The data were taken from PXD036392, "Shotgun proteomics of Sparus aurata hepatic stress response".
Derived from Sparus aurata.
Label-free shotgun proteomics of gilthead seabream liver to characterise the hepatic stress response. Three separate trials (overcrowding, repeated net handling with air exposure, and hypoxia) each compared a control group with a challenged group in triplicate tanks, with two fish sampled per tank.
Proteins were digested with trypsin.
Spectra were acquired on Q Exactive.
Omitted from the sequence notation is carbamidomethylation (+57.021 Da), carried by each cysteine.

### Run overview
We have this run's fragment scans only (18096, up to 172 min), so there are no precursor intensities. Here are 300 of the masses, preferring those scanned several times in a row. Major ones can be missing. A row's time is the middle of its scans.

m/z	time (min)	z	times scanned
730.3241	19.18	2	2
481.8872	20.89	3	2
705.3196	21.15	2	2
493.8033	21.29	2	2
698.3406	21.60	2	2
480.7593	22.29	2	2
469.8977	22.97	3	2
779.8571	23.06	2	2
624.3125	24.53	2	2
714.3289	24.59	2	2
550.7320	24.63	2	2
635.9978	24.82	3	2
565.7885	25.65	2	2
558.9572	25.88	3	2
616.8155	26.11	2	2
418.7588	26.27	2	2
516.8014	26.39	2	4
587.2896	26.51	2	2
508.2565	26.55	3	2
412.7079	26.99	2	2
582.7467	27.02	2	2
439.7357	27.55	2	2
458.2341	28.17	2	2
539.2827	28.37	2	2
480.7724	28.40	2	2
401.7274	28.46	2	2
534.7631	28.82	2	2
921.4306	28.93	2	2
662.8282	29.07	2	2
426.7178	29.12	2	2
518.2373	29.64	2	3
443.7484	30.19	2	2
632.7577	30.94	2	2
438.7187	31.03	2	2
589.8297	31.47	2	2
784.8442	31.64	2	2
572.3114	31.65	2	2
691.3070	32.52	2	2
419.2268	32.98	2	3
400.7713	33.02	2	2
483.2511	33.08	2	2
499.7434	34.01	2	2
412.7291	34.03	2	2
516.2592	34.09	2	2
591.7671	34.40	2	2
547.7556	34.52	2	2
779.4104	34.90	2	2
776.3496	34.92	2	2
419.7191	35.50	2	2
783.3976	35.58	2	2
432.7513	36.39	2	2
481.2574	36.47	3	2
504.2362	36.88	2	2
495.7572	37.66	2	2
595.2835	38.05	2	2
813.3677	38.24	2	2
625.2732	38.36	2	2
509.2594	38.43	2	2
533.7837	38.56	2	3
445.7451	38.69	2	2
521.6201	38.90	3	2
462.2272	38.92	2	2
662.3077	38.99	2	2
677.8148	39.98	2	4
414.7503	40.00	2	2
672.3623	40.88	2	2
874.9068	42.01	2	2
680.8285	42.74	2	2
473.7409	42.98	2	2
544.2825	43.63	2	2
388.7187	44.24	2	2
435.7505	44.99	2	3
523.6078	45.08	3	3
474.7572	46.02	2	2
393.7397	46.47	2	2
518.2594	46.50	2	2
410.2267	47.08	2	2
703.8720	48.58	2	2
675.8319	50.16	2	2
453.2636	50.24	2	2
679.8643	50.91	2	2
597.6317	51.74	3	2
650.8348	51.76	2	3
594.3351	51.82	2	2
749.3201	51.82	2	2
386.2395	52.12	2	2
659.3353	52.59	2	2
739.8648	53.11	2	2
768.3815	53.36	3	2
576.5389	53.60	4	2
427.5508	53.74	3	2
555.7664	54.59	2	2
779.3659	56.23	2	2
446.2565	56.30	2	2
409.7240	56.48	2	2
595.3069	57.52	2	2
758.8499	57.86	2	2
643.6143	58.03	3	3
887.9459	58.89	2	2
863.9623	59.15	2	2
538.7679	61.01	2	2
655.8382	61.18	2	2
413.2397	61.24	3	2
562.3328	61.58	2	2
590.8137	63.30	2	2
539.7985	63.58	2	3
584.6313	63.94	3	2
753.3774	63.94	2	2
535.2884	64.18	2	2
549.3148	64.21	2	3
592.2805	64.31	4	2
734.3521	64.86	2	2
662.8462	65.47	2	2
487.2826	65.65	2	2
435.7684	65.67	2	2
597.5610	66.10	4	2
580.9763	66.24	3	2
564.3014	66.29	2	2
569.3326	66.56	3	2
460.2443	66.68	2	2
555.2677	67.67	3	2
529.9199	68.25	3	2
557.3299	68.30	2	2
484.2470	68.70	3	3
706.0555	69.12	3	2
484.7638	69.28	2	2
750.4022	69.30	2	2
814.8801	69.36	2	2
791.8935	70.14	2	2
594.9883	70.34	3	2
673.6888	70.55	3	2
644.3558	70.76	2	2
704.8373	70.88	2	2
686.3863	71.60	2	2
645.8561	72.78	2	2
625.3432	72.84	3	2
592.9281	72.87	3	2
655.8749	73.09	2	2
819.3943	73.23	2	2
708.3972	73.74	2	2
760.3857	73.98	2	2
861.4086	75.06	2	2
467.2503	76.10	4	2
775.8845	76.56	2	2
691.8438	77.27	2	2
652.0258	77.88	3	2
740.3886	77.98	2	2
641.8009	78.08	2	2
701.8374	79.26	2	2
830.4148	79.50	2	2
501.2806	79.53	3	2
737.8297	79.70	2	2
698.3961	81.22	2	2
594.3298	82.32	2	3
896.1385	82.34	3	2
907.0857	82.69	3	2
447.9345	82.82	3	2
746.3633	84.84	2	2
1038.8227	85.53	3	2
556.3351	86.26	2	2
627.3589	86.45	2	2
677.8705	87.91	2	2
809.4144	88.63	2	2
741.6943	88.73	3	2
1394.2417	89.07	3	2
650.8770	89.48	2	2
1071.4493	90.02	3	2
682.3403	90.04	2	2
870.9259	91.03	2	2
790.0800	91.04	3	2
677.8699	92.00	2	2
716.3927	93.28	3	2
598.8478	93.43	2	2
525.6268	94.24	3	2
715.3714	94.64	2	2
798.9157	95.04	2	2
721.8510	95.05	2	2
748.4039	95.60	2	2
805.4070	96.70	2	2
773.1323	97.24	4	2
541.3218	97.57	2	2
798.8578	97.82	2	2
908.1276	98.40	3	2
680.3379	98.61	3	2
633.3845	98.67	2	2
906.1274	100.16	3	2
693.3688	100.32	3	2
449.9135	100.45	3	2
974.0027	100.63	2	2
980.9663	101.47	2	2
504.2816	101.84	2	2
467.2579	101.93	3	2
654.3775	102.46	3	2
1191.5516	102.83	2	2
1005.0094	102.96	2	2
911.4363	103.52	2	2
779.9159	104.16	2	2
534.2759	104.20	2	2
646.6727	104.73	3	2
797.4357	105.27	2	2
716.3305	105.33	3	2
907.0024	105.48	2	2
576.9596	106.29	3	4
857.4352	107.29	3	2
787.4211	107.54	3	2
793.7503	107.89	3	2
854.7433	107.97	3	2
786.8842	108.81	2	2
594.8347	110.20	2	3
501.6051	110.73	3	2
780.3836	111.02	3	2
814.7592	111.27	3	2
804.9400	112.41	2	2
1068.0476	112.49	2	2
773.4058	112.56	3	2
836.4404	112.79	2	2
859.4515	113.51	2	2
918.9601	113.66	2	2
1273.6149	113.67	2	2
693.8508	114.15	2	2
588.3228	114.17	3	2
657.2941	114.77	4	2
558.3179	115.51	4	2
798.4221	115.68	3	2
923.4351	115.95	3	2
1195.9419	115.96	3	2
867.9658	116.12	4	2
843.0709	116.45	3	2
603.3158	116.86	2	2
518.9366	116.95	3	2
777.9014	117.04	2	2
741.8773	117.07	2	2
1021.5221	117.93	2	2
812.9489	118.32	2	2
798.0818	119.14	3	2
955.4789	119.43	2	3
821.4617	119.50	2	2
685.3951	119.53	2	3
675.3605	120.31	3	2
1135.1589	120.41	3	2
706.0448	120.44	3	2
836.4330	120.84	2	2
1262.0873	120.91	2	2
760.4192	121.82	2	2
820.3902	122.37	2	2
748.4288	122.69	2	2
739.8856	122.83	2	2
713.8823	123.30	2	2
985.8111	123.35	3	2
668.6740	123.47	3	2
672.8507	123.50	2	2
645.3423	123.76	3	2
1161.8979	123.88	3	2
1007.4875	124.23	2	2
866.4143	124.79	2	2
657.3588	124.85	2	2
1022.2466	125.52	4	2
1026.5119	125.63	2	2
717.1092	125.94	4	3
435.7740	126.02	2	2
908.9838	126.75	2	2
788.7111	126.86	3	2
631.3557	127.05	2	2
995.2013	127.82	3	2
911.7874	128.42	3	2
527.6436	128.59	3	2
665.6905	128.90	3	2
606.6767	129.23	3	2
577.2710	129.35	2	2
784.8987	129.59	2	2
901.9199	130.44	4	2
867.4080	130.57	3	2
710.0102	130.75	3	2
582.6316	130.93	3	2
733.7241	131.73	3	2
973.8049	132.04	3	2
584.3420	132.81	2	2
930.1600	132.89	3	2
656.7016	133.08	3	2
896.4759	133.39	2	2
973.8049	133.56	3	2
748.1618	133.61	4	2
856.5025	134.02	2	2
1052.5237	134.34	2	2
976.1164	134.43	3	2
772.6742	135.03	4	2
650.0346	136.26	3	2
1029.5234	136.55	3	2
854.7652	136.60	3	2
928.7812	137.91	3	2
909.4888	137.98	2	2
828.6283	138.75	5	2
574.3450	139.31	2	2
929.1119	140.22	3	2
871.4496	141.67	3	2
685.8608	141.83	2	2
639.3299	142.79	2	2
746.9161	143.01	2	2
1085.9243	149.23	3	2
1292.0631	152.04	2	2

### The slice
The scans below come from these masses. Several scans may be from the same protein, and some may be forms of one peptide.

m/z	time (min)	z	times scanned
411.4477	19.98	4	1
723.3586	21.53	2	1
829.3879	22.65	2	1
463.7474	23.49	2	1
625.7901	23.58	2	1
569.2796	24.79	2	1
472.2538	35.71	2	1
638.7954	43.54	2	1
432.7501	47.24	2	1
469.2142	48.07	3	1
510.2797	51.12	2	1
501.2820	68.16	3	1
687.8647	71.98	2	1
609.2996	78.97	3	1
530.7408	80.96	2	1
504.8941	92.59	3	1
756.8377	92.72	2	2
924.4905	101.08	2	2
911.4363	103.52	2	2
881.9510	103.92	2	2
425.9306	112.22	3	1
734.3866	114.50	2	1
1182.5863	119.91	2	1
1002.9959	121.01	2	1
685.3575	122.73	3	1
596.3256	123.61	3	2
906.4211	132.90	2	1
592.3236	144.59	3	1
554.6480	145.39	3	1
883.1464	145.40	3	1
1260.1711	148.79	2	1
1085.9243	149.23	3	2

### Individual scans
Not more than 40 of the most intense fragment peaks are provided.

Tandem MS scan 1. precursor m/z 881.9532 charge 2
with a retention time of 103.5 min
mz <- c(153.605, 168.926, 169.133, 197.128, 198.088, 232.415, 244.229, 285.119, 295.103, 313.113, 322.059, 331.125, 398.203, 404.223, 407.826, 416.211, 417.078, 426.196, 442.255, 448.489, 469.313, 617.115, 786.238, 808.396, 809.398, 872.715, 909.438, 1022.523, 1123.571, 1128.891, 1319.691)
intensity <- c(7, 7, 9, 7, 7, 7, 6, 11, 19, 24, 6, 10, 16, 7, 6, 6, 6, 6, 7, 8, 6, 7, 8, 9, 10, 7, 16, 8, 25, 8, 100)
Interpreted peaks:
y4 404.223
y7 +FQE 808.396
y8 +T 909.438
y9 +L 1022.523
y10 +T 1123.571
y12 +PV 1319.691
b4 331.125
b4-H2O 313.113
b5-H2O 426.196
int. PV-CO 169.133
int. PV 197.128
What it could be:
#1 EGGSIPVTLTFQEATGR - 0.90
Protein: Cytosolic non-specific dipeptidase (CNDP2, A0A671W6L7)

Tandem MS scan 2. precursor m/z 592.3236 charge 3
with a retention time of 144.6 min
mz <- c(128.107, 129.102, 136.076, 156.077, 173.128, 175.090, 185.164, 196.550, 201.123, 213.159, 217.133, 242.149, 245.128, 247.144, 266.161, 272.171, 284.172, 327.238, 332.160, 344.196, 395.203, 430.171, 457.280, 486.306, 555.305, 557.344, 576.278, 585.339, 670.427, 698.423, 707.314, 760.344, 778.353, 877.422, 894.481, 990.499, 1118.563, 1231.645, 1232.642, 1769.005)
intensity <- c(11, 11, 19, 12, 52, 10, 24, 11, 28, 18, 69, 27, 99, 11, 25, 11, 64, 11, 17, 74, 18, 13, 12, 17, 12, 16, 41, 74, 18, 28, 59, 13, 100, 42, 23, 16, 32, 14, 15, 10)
Interpreted peaks:
y2 +HK 284.172
y4 +YE 576.278
y5 +M 707.314
y6 +A 778.353
y7 +V 877.422
y8 +L 990.499
y10 +GA 1118.563
y11 +L 1231.645
b2 +LS 201.123
y1-H2O 129.102
y2-H2O 266.161
y3-H2O 395.203
y6-H2O 760.344
a2 173.128
int. VL-CO 185.164
int. VL 213.159
int. PF-CO 217.133
int. LGA 242.149
int. PF 245.128
int. FV 247.144
int. SPF 332.160
int. PFV 344.196
int. YEH 430.171
int. PFVL 457.280
int. PFVLGA 585.339
imm. Y 136.076
y11 M+1 1232.642
What it could be:
#1 LSPFVLGALVAMYEHK - 0.99
Protein: Glucose-6-phosphate isomerase (GPI, A0A671TGH4)

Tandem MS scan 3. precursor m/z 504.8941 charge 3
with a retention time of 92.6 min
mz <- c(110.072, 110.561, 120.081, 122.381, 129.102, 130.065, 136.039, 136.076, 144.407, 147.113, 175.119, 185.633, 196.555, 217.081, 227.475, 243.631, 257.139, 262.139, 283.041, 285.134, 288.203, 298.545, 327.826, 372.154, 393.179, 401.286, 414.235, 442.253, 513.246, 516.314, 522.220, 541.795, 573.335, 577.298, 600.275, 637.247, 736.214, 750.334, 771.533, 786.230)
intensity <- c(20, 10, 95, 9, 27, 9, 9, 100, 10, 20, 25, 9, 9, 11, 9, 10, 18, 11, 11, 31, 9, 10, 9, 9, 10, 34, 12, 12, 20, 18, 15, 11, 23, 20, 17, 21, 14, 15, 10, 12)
Interpreted peaks:
y1 +K 147.113
y2 +D 262.139
y3 +M 393.179
y4 +E 522.220
y5 +D 637.247
y6 +L 750.334
b2 +HF 285.134
b4 +ID 513.246
b5 +S 600.275
y1-H2O 129.102
a2 257.139
imm. H 110.072
imm. F 120.081
imm. Y 136.076
What it could be:
#1 HFIDSYLDEMDK - 0.99
Protein: Cytochrome P450, family 2, subfamily X, polypeptide 9 (LOC115586055, A0A671VJ39)

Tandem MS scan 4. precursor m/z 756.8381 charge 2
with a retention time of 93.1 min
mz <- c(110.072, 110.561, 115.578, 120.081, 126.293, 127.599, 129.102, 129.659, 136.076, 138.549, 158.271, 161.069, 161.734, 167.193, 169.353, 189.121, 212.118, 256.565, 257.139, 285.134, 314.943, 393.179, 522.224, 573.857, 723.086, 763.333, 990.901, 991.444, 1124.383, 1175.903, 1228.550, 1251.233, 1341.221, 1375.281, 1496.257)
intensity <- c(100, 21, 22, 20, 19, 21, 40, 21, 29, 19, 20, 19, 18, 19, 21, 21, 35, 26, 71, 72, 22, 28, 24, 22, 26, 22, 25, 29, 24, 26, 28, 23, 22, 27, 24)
Same neutral mass as scan 3, at another charge. The peaks in common include that scan's b2, y3 and y4.
Interpreted peaks:
y3 +MDK 393.179
y4 +E 522.224
y10 1228.550
b2 +HF 285.134
b6 763.333
b8 +LD 991.444
y1-H2O 129.102
a2 257.139
imm. H 110.072
imm. F 120.081
imm. Y 136.076
What it could be:
#1 HFIDSYLDEMDK - 0.90
Protein: Cytochrome P450, family 2, subfamily X, polypeptide 9 (LOC115586055, A0A671VJ39)

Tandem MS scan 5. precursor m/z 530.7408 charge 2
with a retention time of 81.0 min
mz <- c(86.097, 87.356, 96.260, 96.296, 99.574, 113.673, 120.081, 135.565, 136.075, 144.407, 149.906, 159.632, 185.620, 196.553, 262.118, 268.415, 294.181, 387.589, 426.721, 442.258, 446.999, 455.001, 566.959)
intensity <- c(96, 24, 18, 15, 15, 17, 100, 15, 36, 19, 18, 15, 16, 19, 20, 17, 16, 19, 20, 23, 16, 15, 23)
Interpreted peaks:
y2 +FK 294.181
b2 +FN 262.118
imm. F 120.081
What it could be:
#1 FNFGGEDFK - 0.90
Protein: ATP-dependent RNA helicase (DDX1, A0A671WIC3)

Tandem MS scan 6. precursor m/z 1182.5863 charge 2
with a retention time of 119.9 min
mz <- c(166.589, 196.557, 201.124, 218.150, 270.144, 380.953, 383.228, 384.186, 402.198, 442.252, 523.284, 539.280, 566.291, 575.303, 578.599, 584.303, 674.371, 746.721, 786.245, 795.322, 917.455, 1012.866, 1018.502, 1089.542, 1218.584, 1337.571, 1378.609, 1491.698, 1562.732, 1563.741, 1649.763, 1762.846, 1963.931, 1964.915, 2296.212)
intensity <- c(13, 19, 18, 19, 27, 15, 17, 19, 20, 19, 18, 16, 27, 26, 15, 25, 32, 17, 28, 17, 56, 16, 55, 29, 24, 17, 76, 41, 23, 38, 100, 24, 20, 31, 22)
Interpreted peaks:
y2 +AK 218.150
y5 +EEV 575.303
y6 +V 674.371
y9 +GAD 917.455
y10 +T 1018.502
y11 +A 1089.542
y12 +E 1218.584
y13 +C 1378.609
y14 +L 1491.698
y15 +A 1562.732
y16 +S 1649.763
y17 +I 1762.846
y19 +NS 1963.931
b2 +IS 201.124
b3-H2O 270.144
b4-H2O 383.228
b6-H2O 584.303
int. SSIN 402.198
y15 M+1 1563.741
What it could be:
#1 ISSINSISALCEATGADVEEVAK - 0.99
Protein: UDP-glucose 6-dehydrogenase (UGDH, A0A671TG73)

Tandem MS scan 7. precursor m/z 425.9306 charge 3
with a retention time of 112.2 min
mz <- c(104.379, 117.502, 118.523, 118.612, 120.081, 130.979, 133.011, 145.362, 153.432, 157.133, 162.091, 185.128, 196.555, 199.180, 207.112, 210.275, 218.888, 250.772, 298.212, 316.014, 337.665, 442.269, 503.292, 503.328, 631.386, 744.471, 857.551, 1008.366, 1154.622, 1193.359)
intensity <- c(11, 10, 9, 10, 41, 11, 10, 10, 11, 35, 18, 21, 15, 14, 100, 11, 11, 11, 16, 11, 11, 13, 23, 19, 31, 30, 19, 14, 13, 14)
Interpreted peaks:
y4 503.328
y5 +Q 631.386
y6 +I 744.471
y7 +L 857.551
a2 207.112
int. LA-CO 157.133
int. LA 185.128
int. LAL 298.212
int. LIQS 442.269
imm. F 120.081
What it could be:
#1 SFLALIQSIRK - 0.90
Protein: Microsomal triglyceride transfer protein (MTTP, A0A671WSY9)

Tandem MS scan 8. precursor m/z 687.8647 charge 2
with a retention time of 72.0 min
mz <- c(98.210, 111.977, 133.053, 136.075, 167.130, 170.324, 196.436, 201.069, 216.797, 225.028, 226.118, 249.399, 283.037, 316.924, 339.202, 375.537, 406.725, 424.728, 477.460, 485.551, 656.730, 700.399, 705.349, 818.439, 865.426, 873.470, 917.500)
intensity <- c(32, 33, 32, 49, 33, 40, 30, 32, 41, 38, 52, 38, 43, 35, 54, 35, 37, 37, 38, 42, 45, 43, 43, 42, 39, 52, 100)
Interpreted peaks:
y7 705.349
y8 +I 818.439
y9 +V 917.500
What it could be:
#1 TNEIVILSGEGSR - 0.90
Protein: Flotillin (FLOT2, A0A671YIX3)

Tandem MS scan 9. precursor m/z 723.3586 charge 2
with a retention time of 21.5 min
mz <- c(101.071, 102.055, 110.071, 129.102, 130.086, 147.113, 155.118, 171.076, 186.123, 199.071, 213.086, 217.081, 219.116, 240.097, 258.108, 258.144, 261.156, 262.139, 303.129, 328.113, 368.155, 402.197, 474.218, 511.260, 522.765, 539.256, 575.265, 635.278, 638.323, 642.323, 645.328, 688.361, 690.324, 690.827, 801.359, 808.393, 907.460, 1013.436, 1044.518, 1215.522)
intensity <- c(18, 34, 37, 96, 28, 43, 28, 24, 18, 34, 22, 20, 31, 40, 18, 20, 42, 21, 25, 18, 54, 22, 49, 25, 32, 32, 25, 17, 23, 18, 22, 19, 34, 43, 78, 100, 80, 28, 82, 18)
Interpreted peaks:
y7 645.328
y8 +Y 808.393
y9 +V 907.460
b3 +STN 303.129
b4 +V 402.197
b5 +H 539.256
b6 +V 638.323
b9 +YSR 1044.518
b9++ 522.765
b2-H2O 171.076
a5 511.260
imm. H 110.071
What it could be:
#1 STNVHVYSRPGASA - 0.90
Protein: Catalase (CAT, M9P0A8)

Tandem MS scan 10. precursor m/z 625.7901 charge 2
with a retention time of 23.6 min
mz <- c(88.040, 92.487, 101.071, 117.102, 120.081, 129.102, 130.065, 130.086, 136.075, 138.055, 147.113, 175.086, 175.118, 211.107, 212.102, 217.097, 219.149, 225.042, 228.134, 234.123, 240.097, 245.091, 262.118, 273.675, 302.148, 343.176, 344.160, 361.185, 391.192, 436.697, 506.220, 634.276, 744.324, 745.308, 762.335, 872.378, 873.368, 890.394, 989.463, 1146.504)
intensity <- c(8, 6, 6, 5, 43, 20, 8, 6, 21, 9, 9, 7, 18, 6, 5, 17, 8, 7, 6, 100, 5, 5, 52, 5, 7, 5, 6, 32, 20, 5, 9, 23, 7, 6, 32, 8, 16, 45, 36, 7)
Interpreted peaks:
y1 +R 175.118
y3 +SE 391.192
y4 +D 506.220
y5 +Q 634.276
y6 +Q 762.335
y7 +Q 890.394
y8 +V 989.463
b2 +NF 262.118
b3 +V 361.185
y6-H2O 744.324
y6-NH3 745.308
y7-H2O 872.378
y7-NH3 873.368
y7-H2O++ 436.697
b2-NH3 245.091
b3-H2O 343.176
b3-NH3 344.160
a2 234.123
int. VQ 228.134
imm. D 88.040
imm. Q 101.071
imm. F 120.081
What it could be:
#1 NFVQQQDSER - 0.99
Protein: Indoleamine 2,3-dioxygenase 1 (ido1, A0A671VJC2)

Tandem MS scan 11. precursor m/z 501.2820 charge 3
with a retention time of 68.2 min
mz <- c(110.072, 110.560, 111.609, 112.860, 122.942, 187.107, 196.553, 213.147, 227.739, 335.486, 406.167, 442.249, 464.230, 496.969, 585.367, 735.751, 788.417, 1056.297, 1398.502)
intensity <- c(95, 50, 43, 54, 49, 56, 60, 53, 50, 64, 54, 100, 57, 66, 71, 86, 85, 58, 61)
Interpreted peaks:
y3++ +EPK 187.107
b7++ 442.249
What it could be:
#1 SLCRLRPVFEPK - 0.60
#2 something else - 0.40
Protein: Hepatocyte nuclear factor 4, gamma (hnf4g, A0A671TWH3), if the peptide is right

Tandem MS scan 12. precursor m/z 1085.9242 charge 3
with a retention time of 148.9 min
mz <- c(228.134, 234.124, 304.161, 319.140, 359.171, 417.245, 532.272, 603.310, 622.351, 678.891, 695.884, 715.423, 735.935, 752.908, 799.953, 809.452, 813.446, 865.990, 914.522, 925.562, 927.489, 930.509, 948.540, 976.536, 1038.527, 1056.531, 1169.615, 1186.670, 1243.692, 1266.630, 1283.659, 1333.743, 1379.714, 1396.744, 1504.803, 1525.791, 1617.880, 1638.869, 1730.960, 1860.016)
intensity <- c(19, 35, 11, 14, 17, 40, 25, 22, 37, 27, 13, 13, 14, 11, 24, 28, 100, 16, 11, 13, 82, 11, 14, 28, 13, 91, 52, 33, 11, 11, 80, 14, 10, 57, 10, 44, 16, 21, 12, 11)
Interpreted peaks:
y2 +ER 304.161
y3 +L 417.245
y4 +D 532.272
y5 +A 603.310
y7 +PL 813.446
y8 +N 927.489
y9 +E 1056.531
y10 +L 1169.615
y11 +N 1283.659
y12 +L 1396.744
y13 +E 1525.791
y14 +L 1638.869
b3 +NFP 359.171
b9 976.536
b11 +PI 1186.670
b12 +F 1333.743
b13++ +G 695.884
b14 +N 1504.803
b14++ 752.908
b15 +L 1617.880
b15++ 809.452
b16 +L 1730.960
b16++ 865.990
b17 +E 1860.016
b17++ 930.509
y9-H2O 1038.527
y11-NH3 1266.630
y12-NH3 1379.714
a2 234.124
a9 948.540
int. NL 228.134
int. FGN 319.140
What it could be:
#1 NFPPGPRPIPIFGNLLELNLENPLADLER - 0.99
Protein: Cytochrome P450, family 2, subfamily X, polypeptide 9 (LOC115586055, A0A671VJ39)

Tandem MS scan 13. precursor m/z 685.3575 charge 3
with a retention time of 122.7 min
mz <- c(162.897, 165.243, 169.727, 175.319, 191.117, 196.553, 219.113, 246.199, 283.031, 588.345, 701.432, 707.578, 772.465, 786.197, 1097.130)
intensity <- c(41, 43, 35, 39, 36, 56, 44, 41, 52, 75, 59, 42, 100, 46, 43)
Interpreted peaks:
y5 588.345
y6 +L 701.432
y7 +A 772.465
b2 +FA 219.113
a2 191.117
What it could be:
#1 FAESEVGAYNTIALTALQR - 0.60
#2 something else - 0.40
Protein: Microsomal triglyceride transfer protein (MTTP, A0A671WSY9), if the peptide is right

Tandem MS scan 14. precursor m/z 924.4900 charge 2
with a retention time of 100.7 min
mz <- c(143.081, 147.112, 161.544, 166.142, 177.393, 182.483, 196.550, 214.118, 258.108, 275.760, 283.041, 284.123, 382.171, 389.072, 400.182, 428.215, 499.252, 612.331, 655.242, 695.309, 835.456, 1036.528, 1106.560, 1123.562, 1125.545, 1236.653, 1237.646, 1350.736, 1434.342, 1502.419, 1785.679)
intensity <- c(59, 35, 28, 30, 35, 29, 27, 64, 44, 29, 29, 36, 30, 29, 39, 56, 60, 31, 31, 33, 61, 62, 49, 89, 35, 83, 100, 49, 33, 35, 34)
Interpreted peaks:
y1 +K 147.112
y7 835.456
y9 +SN 1036.528
y10 +S 1123.562
y11 +L 1236.653
b2 +AA 143.081
b3 +A 214.118
b5 +AD 400.182
b6 +V 499.252
b7 +I 612.331
b5-H2O 382.171
int. AAD 258.108
y11 M+1 1237.646
What it could be:
#1 AAAADVILSSNPSYIEVK - 0.99
Protein: Microsomal triglyceride transfer protein (MTTP, A0A671WSY9)

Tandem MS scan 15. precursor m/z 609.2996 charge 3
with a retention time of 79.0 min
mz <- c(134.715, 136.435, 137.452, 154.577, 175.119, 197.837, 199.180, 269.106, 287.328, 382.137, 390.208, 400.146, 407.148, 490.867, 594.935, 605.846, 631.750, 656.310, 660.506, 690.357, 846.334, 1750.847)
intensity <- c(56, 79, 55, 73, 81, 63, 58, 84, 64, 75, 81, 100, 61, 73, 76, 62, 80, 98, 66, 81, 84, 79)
Interpreted peaks:
y1 +R 175.119
y3 +SQ 390.208
y5 +HE 656.310
b2 +HM 269.106
b3 +M 400.146
b3-H2O 382.137
What it could be:
#1 HMMPYVQAVIHESQR - 0.90
Protein: Cytochrome P450, family 2, subfamily X, polypeptide 9 (LOC115586055, A0A671VJ39)

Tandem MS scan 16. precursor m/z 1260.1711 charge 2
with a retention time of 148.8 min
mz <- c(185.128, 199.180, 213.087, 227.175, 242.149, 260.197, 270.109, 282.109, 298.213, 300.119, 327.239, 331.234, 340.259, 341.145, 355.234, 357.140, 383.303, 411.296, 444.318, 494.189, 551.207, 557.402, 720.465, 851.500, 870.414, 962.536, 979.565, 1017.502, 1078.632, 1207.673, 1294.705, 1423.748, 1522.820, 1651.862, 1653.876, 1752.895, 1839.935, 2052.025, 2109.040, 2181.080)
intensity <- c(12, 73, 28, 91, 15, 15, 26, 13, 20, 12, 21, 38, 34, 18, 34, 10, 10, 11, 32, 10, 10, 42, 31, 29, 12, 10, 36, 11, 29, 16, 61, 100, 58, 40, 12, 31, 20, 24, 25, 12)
Interpreted peaks:
y2 +LK 260.197
y3 +A 331.234
y4 +L 444.318
y5 +L 557.402
y6 +Y 720.465
y7 +M 851.500
y8 +Q 979.565
y9 +V 1078.632
y10 +E 1207.673
y11 +S 1294.705
y12 +E 1423.748
y13 +V 1522.820
y14 +E 1651.862
y15 +T 1752.895
y16 +S 1839.935
y18 +PD 2052.025
y19 +G 2109.040
b2 +LI 227.175
b3 +L 340.259
b4 +A 411.296
y8-NH3 962.536
y18-H2O++ 1017.502
a2 199.180
a4 383.303
int. LA 185.128
int. PD 213.087
int. LAG 242.149
int. GPD 270.109
int. PDS-H2O 282.109
int. ILA 298.213
int. PDS 300.119
int. AGPD 341.145
int. ILAG 355.234
int. GPDS 357.140
What it could be:
#1 LILAGPDSTEVESEVQMYLLALK - 0.99
Protein: Microsomal triglyceride transfer protein (MTTP, A0A671WSY9)

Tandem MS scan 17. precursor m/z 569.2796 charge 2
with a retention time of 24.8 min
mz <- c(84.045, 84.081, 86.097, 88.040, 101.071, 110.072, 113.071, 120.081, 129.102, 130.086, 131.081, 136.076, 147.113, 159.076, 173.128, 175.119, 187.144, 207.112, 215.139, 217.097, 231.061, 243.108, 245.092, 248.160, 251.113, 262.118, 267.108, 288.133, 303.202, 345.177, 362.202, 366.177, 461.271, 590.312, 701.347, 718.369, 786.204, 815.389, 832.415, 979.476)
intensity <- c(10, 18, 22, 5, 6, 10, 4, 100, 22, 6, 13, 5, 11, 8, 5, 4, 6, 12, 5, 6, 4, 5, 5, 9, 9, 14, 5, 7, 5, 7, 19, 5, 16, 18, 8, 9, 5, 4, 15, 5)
Interpreted peaks:
y1 +K 147.113
y2 +T 248.160
y3 +N 362.202
y4 +V 461.271
y5 +E 590.312
y6 +Q 718.369
y7 +N 832.415
y8 +F 979.476
b2 +AS 159.076
y1-H2O 129.102
y1-NH3 130.086
y3-NH3 345.177
y6-NH3 701.347
y7-NH3 815.389
b3-H2O 288.133
a2 131.081
int. NQ 243.108
int. FN 262.118
imm. E-H2O 84.045
imm. K-NH3 84.081
imm. Q 101.071
imm. F 120.081
What it could be:
#1 ASFNQEVNTK - 0.99
Protein: Flotillin (FLOT2, A0A671YIX3)

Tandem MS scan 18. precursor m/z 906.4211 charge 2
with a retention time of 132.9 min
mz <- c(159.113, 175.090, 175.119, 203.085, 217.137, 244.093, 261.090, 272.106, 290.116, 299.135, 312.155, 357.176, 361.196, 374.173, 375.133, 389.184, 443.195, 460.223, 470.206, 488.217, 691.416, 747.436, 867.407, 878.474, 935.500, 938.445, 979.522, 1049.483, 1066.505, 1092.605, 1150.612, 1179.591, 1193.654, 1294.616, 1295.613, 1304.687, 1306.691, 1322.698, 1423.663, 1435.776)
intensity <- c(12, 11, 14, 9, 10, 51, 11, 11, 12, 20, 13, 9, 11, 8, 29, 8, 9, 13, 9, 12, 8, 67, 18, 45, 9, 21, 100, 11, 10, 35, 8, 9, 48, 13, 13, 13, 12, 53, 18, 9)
Interpreted peaks:
y7 867.407
y8 +A 938.445
y9 +Q 1066.505
y10 +L 1179.591
y11 +D 1294.616
y12 +E 1423.663
b2 +MA 203.085
b3 +S 290.116
b4 +V 389.184
y9-NH3 1049.483
b3-H2O 272.106
a2 175.090
y11 M+1 1295.613
What it could be:
#1 MASVEDLQAFEDELSK - 0.99
Protein: Phospholipase A2-activating protein (PLAA, A0A671YXC1)
Further peaks fit a co-eluting peptide: GGEMIETLTMGSTTLIR [z=2] - y1 175.119, b3 244.093, b4 375.133, b5 488.217, y7 747.436, y8 878.474, y9 979.522, y10 1092.605, y11 1193.654, y12 1322.698, y13 1435.776

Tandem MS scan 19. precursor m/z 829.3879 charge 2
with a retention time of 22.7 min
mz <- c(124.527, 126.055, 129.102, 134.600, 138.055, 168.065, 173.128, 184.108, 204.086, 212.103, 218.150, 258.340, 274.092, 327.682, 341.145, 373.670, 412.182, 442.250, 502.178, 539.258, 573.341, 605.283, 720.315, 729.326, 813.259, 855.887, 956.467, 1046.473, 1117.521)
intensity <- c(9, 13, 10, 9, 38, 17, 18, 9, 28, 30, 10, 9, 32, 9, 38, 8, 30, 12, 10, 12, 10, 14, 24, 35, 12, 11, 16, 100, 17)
Interpreted peaks:
y2 +KA 218.150
y6 605.283
y7 +N(deam) 720.315
y10 +PQT 1046.473
y11 +A 1117.521
y14++ +PNE 729.326
a2 173.128
int. PNE 341.145
int. PNEA 412.182
What it could be:
#1 TVPNEAPQTN(deam)GNESKA - 0.85
#2 something else - 0.15
Protein: Neural cell adhesion molecule 1a (NCAM1, A0A671VUH6)

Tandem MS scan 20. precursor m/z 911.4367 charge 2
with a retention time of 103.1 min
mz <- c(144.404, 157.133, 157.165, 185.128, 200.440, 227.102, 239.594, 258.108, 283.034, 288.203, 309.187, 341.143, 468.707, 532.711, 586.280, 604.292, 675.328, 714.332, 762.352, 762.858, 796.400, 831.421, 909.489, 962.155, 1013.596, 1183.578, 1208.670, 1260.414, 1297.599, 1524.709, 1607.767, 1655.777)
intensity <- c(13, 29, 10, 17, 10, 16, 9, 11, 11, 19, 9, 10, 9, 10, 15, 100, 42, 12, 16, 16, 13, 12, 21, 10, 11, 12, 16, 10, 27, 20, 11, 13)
Interpreted peaks: nothing assigned
What it could be: no confident match

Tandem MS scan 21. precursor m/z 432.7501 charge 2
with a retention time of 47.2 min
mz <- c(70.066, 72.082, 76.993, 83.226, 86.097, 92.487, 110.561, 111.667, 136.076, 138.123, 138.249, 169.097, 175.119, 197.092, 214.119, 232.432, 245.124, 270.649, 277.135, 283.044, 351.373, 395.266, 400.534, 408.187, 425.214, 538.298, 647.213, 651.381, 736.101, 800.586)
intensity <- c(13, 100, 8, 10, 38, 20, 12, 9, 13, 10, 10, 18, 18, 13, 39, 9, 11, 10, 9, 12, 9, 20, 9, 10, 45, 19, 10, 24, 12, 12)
Interpreted peaks:
y1 +R 175.119
y3 +YS 425.214
y4 +I 538.298
y5 +L 651.381
b2 +VN 214.119
y2-NH3 245.124
y3-NH3 408.187
b2-NH3 197.092
imm. V 72.082
imm. L/I 86.097
imm. Y 136.076
What it could be:
#1 VNLIYSR - 0.99
Protein: Delta(3,5)-Delta(2,4)-dienoyl-CoA isomerase, mitochondrial (ECH1, A0A671US24)

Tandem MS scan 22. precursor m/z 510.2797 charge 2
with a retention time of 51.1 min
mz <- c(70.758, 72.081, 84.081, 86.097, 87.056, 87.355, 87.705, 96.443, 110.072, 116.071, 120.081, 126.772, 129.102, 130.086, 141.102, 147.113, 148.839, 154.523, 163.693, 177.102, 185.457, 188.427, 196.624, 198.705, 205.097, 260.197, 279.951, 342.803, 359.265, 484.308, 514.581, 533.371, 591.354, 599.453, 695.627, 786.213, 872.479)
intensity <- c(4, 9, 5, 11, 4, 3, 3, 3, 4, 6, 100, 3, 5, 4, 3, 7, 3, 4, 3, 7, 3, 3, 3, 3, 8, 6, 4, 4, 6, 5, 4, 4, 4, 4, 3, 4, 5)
Interpreted peaks:
y1 +K 147.113
y2 +L 260.197
y3 +V 359.265
y9 872.479
b2 +FG 205.097
y1-H2O 129.102
y1-NH3 130.086
a2 177.102
imm. V 72.081
imm. K-NH3 84.081
imm. L/I 86.097
imm. N 87.056
imm. F 120.081
What it could be:
#1 FGGGNVEVLK - 0.99
Protein: Trifunctional enzyme subunit alpha, mitochondrial (HADHA, A0A671Z208)

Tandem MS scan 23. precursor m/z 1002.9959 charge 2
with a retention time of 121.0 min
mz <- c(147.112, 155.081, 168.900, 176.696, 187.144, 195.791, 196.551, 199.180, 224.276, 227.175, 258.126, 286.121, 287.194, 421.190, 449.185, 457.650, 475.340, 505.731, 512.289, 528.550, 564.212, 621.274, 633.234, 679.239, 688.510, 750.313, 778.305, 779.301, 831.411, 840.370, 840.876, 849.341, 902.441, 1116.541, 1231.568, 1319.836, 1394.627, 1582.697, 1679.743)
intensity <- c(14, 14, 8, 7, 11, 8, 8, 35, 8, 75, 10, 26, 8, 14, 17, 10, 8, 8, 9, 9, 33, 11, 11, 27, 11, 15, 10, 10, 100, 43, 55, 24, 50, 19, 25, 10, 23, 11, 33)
Interpreted peaks:
y1 +K 147.112
y5 621.274
y7 +PL 831.411
y8 +A 902.441
y10 +DV 1116.541
y11 +D 1231.568
y12 +Y 1394.627
y14 +GM 1582.697
y15 +P 1679.743
y15++ 840.370
b2 +IL 227.175
a2 199.180
int. PG 155.081
int. PGM 286.121
int. PGMY 449.185
int. PGMYD 564.212
int. PGMYDD 679.239
y15++ M+1 840.876
What it could be:
#1 ILVPGMYDDVAPLTDEEK - 0.99
Protein: Cytosolic non-specific dipeptidase (CNDP2, A0A671W6L7)

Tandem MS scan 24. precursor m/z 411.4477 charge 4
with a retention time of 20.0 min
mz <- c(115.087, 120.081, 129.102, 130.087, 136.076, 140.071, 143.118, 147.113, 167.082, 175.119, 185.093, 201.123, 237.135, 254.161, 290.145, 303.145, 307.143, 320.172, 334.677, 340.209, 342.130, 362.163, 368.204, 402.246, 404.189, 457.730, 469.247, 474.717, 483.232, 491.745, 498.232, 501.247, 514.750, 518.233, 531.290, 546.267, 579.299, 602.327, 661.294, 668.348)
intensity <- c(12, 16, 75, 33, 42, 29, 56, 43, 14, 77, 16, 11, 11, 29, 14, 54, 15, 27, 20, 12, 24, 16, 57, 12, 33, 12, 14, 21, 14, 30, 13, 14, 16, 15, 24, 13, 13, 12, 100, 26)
Interpreted peaks:
y1 +R 175.119
y2 +D 290.145
y3 +N 404.189
y4 +N 518.233
y8++ 491.745
b2 +YR 320.172
b4 +PE 546.267
b5 +D 661.294
b7++ +PR 457.730
b8++ +N 514.750
y8-NH3++ 483.232
b2-NH3 303.145
int. RP 254.161
int. PED 342.130
int. PRN 368.204
int. RPED 498.232
int. PRNPN 579.299
imm. Y 136.076
What it could be:
#1 YRPEDPRNPNNDR - 0.99
Protein: Transketolase (TKT, A0A671VZ43)

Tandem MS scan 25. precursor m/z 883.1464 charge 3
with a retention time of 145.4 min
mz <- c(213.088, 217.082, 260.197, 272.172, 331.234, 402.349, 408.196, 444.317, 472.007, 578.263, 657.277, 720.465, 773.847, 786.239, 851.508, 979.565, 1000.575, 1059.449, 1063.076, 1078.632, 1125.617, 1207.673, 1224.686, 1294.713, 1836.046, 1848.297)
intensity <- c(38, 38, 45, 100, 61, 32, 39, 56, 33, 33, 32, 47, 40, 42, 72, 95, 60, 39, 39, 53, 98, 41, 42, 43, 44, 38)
Against scan 16, the neutral mass is about 128.09 Da heavier. Shared peaks include that scan's y3, y4, y6, y7, y8, y9, y10 and y11.
Interpreted peaks:
y2 +LK 260.197
y3 +A 331.234
y4 +L 444.317
y6 +YL 720.465
y7 +M 851.508
y8 +Q 979.565
y9 +V 1078.632
y10 +E 1207.673
y11 +S 1294.713
b11 1125.617
b12 +V 1224.686
int. PD 213.088
int. ES 217.082
int. MYL 408.196
What it could be:
#1 KLILAGPDSTEVESEVQMYLLALK - 0.90
Protein: Microsomal triglyceride transfer protein (MTTP, A0A671WSY9)

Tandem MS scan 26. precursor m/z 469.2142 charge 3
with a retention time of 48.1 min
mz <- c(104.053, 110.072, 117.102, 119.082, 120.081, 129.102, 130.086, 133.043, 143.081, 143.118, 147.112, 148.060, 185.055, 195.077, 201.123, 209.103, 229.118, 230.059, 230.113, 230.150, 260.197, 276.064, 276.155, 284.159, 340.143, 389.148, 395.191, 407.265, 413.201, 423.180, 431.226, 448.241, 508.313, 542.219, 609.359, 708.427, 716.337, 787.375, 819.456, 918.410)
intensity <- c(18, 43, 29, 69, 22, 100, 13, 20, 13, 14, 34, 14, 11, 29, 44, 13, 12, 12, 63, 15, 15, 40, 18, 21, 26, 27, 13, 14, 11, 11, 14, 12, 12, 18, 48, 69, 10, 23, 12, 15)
Interpreted peaks:
y1 +E 148.060
y2 +K 276.155
y4 +AT 448.241
y6 +HM 716.337
y7 +A 787.375
y8 +M 918.410
imm. M 104.053
imm. H 110.072
imm. C(cam) 133.043
What it could be:
#1 VCDLMAHMATKE - 0.99
Protein: Glyceraldehyde-3-phosphate dehydrogenase (GAPDH, A0A671WIK2)

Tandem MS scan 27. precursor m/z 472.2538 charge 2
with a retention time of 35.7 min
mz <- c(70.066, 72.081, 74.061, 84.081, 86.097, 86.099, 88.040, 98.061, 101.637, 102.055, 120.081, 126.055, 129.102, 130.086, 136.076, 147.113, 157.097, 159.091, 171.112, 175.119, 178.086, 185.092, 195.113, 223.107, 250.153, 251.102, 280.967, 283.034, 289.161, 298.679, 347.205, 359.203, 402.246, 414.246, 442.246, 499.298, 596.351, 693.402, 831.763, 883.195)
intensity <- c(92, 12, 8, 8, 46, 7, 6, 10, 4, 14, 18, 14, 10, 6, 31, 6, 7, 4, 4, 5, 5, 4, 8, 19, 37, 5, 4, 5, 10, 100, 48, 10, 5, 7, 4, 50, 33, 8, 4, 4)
Interpreted peaks:
y1 +R 175.119
y3 +GG 289.161
y4 +I 402.246
y5 +P 499.298
y5++ 250.153
y6 +P 596.351
y6++ 298.679
y7 +P 693.402
y7++ 347.205
b2 +YS 251.102
a2 223.107
int. SP-CO 157.097
int. IG 171.112
int. SP 185.092
int. PP 195.113
imm. P 70.066
imm. L/I 86.097
imm. Y 136.076
What it could be:
#1 YSPPPIGGR - 0.90

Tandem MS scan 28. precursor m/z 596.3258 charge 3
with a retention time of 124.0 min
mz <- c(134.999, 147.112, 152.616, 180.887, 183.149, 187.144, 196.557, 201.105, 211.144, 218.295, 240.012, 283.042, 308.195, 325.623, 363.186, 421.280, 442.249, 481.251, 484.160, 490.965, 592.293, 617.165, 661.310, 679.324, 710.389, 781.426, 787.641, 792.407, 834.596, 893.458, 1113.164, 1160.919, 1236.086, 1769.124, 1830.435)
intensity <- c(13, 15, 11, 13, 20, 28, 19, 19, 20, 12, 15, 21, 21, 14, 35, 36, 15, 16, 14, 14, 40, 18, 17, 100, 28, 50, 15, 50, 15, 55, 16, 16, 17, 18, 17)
Interpreted peaks:
y1 +K 147.112
y3 +SE 363.186
y5 +TQ 592.293
y6 +S 679.324
y7 +I 792.407
y8 +T 893.458
b7 710.389
b8 +A 781.426
y6-H2O 661.310
a2 201.105
int. PL-CO 183.149
int. PL 211.144
int. PPL 308.195
int. PPLL 421.280
What it could be:
#1 MPPLLTGALTISTQSEK - 0.99
Protein: Ependymin-2-like (LOC115590600, A0A671U347)

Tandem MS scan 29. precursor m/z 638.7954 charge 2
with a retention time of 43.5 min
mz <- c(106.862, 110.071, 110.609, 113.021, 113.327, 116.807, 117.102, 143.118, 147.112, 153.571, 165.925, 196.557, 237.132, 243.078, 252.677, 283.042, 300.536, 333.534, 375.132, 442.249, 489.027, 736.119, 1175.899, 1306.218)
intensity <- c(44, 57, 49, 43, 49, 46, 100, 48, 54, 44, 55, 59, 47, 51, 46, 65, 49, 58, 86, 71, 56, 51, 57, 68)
Interpreted peaks:
y1 +K 147.112
b3 +VCD 375.132
imm. H 110.071
What it could be:
#1 VCDLMAHMATK - 0.60
#2 something else - 0.40
Protein: Glyceraldehyde-3-phosphate dehydrogenase (GAPDH, A0A671WIK2), if the peptide is right

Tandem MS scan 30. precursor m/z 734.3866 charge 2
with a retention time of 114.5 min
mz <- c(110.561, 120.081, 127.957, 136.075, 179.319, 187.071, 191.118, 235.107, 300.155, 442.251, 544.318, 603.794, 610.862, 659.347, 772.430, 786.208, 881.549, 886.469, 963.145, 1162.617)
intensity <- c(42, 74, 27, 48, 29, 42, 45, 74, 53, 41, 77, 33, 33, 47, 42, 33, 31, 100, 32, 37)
Interpreted peaks:
y6 544.318
y7 +D 659.347
y8 +L 772.430
y9 +N 886.469
y11 +YI 1162.617
a2 191.118
int. FS 235.107
imm. F 120.081
imm. Y 136.075
What it could be:
#1 AFSYINLDGVVGGR - 0.90
Protein: Transferrin receptor protein 1 (LOC115573414, A0A671UQF5)

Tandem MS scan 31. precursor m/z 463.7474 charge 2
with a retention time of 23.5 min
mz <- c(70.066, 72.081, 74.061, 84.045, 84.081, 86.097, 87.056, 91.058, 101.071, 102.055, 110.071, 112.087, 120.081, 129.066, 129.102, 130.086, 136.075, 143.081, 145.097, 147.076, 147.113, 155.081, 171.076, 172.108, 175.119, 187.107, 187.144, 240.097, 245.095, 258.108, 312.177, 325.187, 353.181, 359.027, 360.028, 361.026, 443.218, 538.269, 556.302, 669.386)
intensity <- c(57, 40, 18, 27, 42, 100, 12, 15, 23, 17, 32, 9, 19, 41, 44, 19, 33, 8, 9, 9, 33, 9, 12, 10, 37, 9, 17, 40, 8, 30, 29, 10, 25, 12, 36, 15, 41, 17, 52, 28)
Interpreted peaks:
y1 +R 175.119
y2 +H 312.177
y3 +M 443.218
y4 +L 556.302
y5 +I 669.386
b2 +EQ 258.108
b2-H2O 240.097
b3-H2O 353.181
a1 102.055
imm. E-H2O 84.045
imm. L/I 86.097
imm. Q 101.071
imm. H 110.071
imm. R-NH3 112.087
What it could be:
#1 EQILMHR - 0.90
Protein: Cytosolic non-specific dipeptidase (CNDP2, A0A671W6L7)

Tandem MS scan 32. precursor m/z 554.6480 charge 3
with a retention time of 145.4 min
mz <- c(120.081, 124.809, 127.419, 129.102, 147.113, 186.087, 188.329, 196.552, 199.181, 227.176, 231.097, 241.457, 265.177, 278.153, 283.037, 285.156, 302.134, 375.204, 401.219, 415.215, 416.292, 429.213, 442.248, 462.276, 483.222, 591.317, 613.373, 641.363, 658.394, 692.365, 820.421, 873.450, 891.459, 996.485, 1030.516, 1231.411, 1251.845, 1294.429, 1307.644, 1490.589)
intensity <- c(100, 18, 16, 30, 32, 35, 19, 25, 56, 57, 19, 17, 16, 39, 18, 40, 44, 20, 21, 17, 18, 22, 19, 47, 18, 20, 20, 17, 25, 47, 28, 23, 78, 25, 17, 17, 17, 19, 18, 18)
Interpreted peaks:
y1 +K 147.113
y2 +M 278.153
y4 +AL 462.276
y5 +E 591.317
y6 +T 692.365
y7 +Q 820.421
y8 +A 891.459
b2 +IL 227.176
b6 658.394
y1-H2O 129.102
y8-H2O 873.450
b6-NH3 641.363
a2 199.181
int. AN 186.087
int. TE 231.097
int. VAN 285.156
int. TEA 302.134
int. NFL 375.204
int. TEAL 415.215
imm. F 120.081
What it could be:
#1 ILVANFLAQTEALMK - 0.99
Protein: Glucose-6-phosphate isomerase (GPI, A0A671TGH4)

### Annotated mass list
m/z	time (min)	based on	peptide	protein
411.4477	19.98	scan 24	YRPEDPRNPNNDR	TKT
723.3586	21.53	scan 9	STNVHVYSRPGASA	CAT
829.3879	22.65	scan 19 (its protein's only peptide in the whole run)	TVPNEAPQTN(deam)GNESKA	NCAM1 (rests on one peptide)
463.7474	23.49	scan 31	EQILMHR	CNDP2
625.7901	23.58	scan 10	NFVQQQDSER	ido1
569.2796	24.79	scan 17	ASFNQEVNTK	FLOT2
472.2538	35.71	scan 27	YSPPPIGGR	-
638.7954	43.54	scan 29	VCDLMAHMATK (uncertain)	GAPDH, if the peptide is right
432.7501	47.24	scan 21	VNLIYSR	ECH1
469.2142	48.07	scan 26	VCDLMAHMATKE	GAPDH
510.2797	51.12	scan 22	FGGGNVEVLK	HADHA
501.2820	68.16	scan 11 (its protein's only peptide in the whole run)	SLCRLRPVFEPK (uncertain)	hnf4g, if the peptide is right (rests on one peptide)
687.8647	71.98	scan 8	TNEIVILSGEGSR	FLOT2
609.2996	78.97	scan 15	HMMPYVQAVIHESQR	Cytochrome P450, family 2, subfamily X, polypeptide 9 (A0A671VJ39)
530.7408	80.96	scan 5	FNFGGEDFK	DDX1
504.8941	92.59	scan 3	HFIDSYLDEMDK	Cytochrome P450, family 2, subfamily X, polypeptide 9 (A0A671VJ39)
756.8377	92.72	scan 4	HFIDSYLDEMDK	Cytochrome P450, family 2, subfamily X, polypeptide 9 (A0A671VJ39)
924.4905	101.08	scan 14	AAAADVILSSNPSYIEVK	MTTP
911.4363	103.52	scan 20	unknown	-
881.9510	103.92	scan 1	EGGSIPVTLTFQEATGR	CNDP2
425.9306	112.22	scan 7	SFLALIQSIRK	MTTP
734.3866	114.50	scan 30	AFSYINLDGVVGGR	Transferrin receptor protein 1 (A0A671UQF5)
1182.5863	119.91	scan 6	ISSINSISALCEATGADVEEVAK	UGDH
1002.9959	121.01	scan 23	ILVPGMYDDVAPLTDEEK	CNDP2
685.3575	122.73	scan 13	FAESEVGAYNTIALTALQR (uncertain)	MTTP, if the peptide is right
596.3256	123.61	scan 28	MPPLLTGALTISTQSEK	Ependymin-2-like (A0A671U347)
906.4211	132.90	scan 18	MASVEDLQAFEDELSK	PLAA
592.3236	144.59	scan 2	LSPFVLGALVAMYEHK	GPI
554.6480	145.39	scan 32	ILVANFLAQTEALMK	GPI
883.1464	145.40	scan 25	KLILAGPDSTEVESEVQMYLLALK	MTTP
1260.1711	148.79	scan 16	LILAGPDSTEVESEVQMYLLALK	MTTP
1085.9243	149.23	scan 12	NFPPGPRPIPIFGNLLELNLENPLADLER	Cytochrome P450, family 2, subfamily X, polypeptide 9 (A0A671VJ39)

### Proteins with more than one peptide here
- Scans 1, 23 and 31: 3 peptides of Cytosolic non-specific dipeptidase (CNDP2, A0A671W6L7). These scans cover residues 257-274, 302-308 and 414-430 of its 474 residues.
- Scans 2 and 32: 2 peptides of Glucose-6-phosphate isomerase (GPI, A0A671TGH4). These scans cover residues 427-441 and 485-500 of its 557 residues.
- Scans 3, 4, 12 and 15: 3 peptides of Cytochrome P450, family 2, subfamily X, polypeptide 9 (LOC115586055, A0A671VJ39). These scans cover residues 27-55, 268-279 and 348-362 of its 494 residues.
- Scans 7, 14, 16 and 25: 4 peptides of Microsomal triglyceride transfer protein (MTTP, A0A671WSY9). These scans cover residues 334-344, 461-484 and 547-564 of its 893 residues. Scan 13 may belong here too.
- Scans 8 and 17: 2 peptides of Flotillin (FLOT2, A0A671YIX3). These scans cover residues 259-268 and 413-425 of its 468 residues.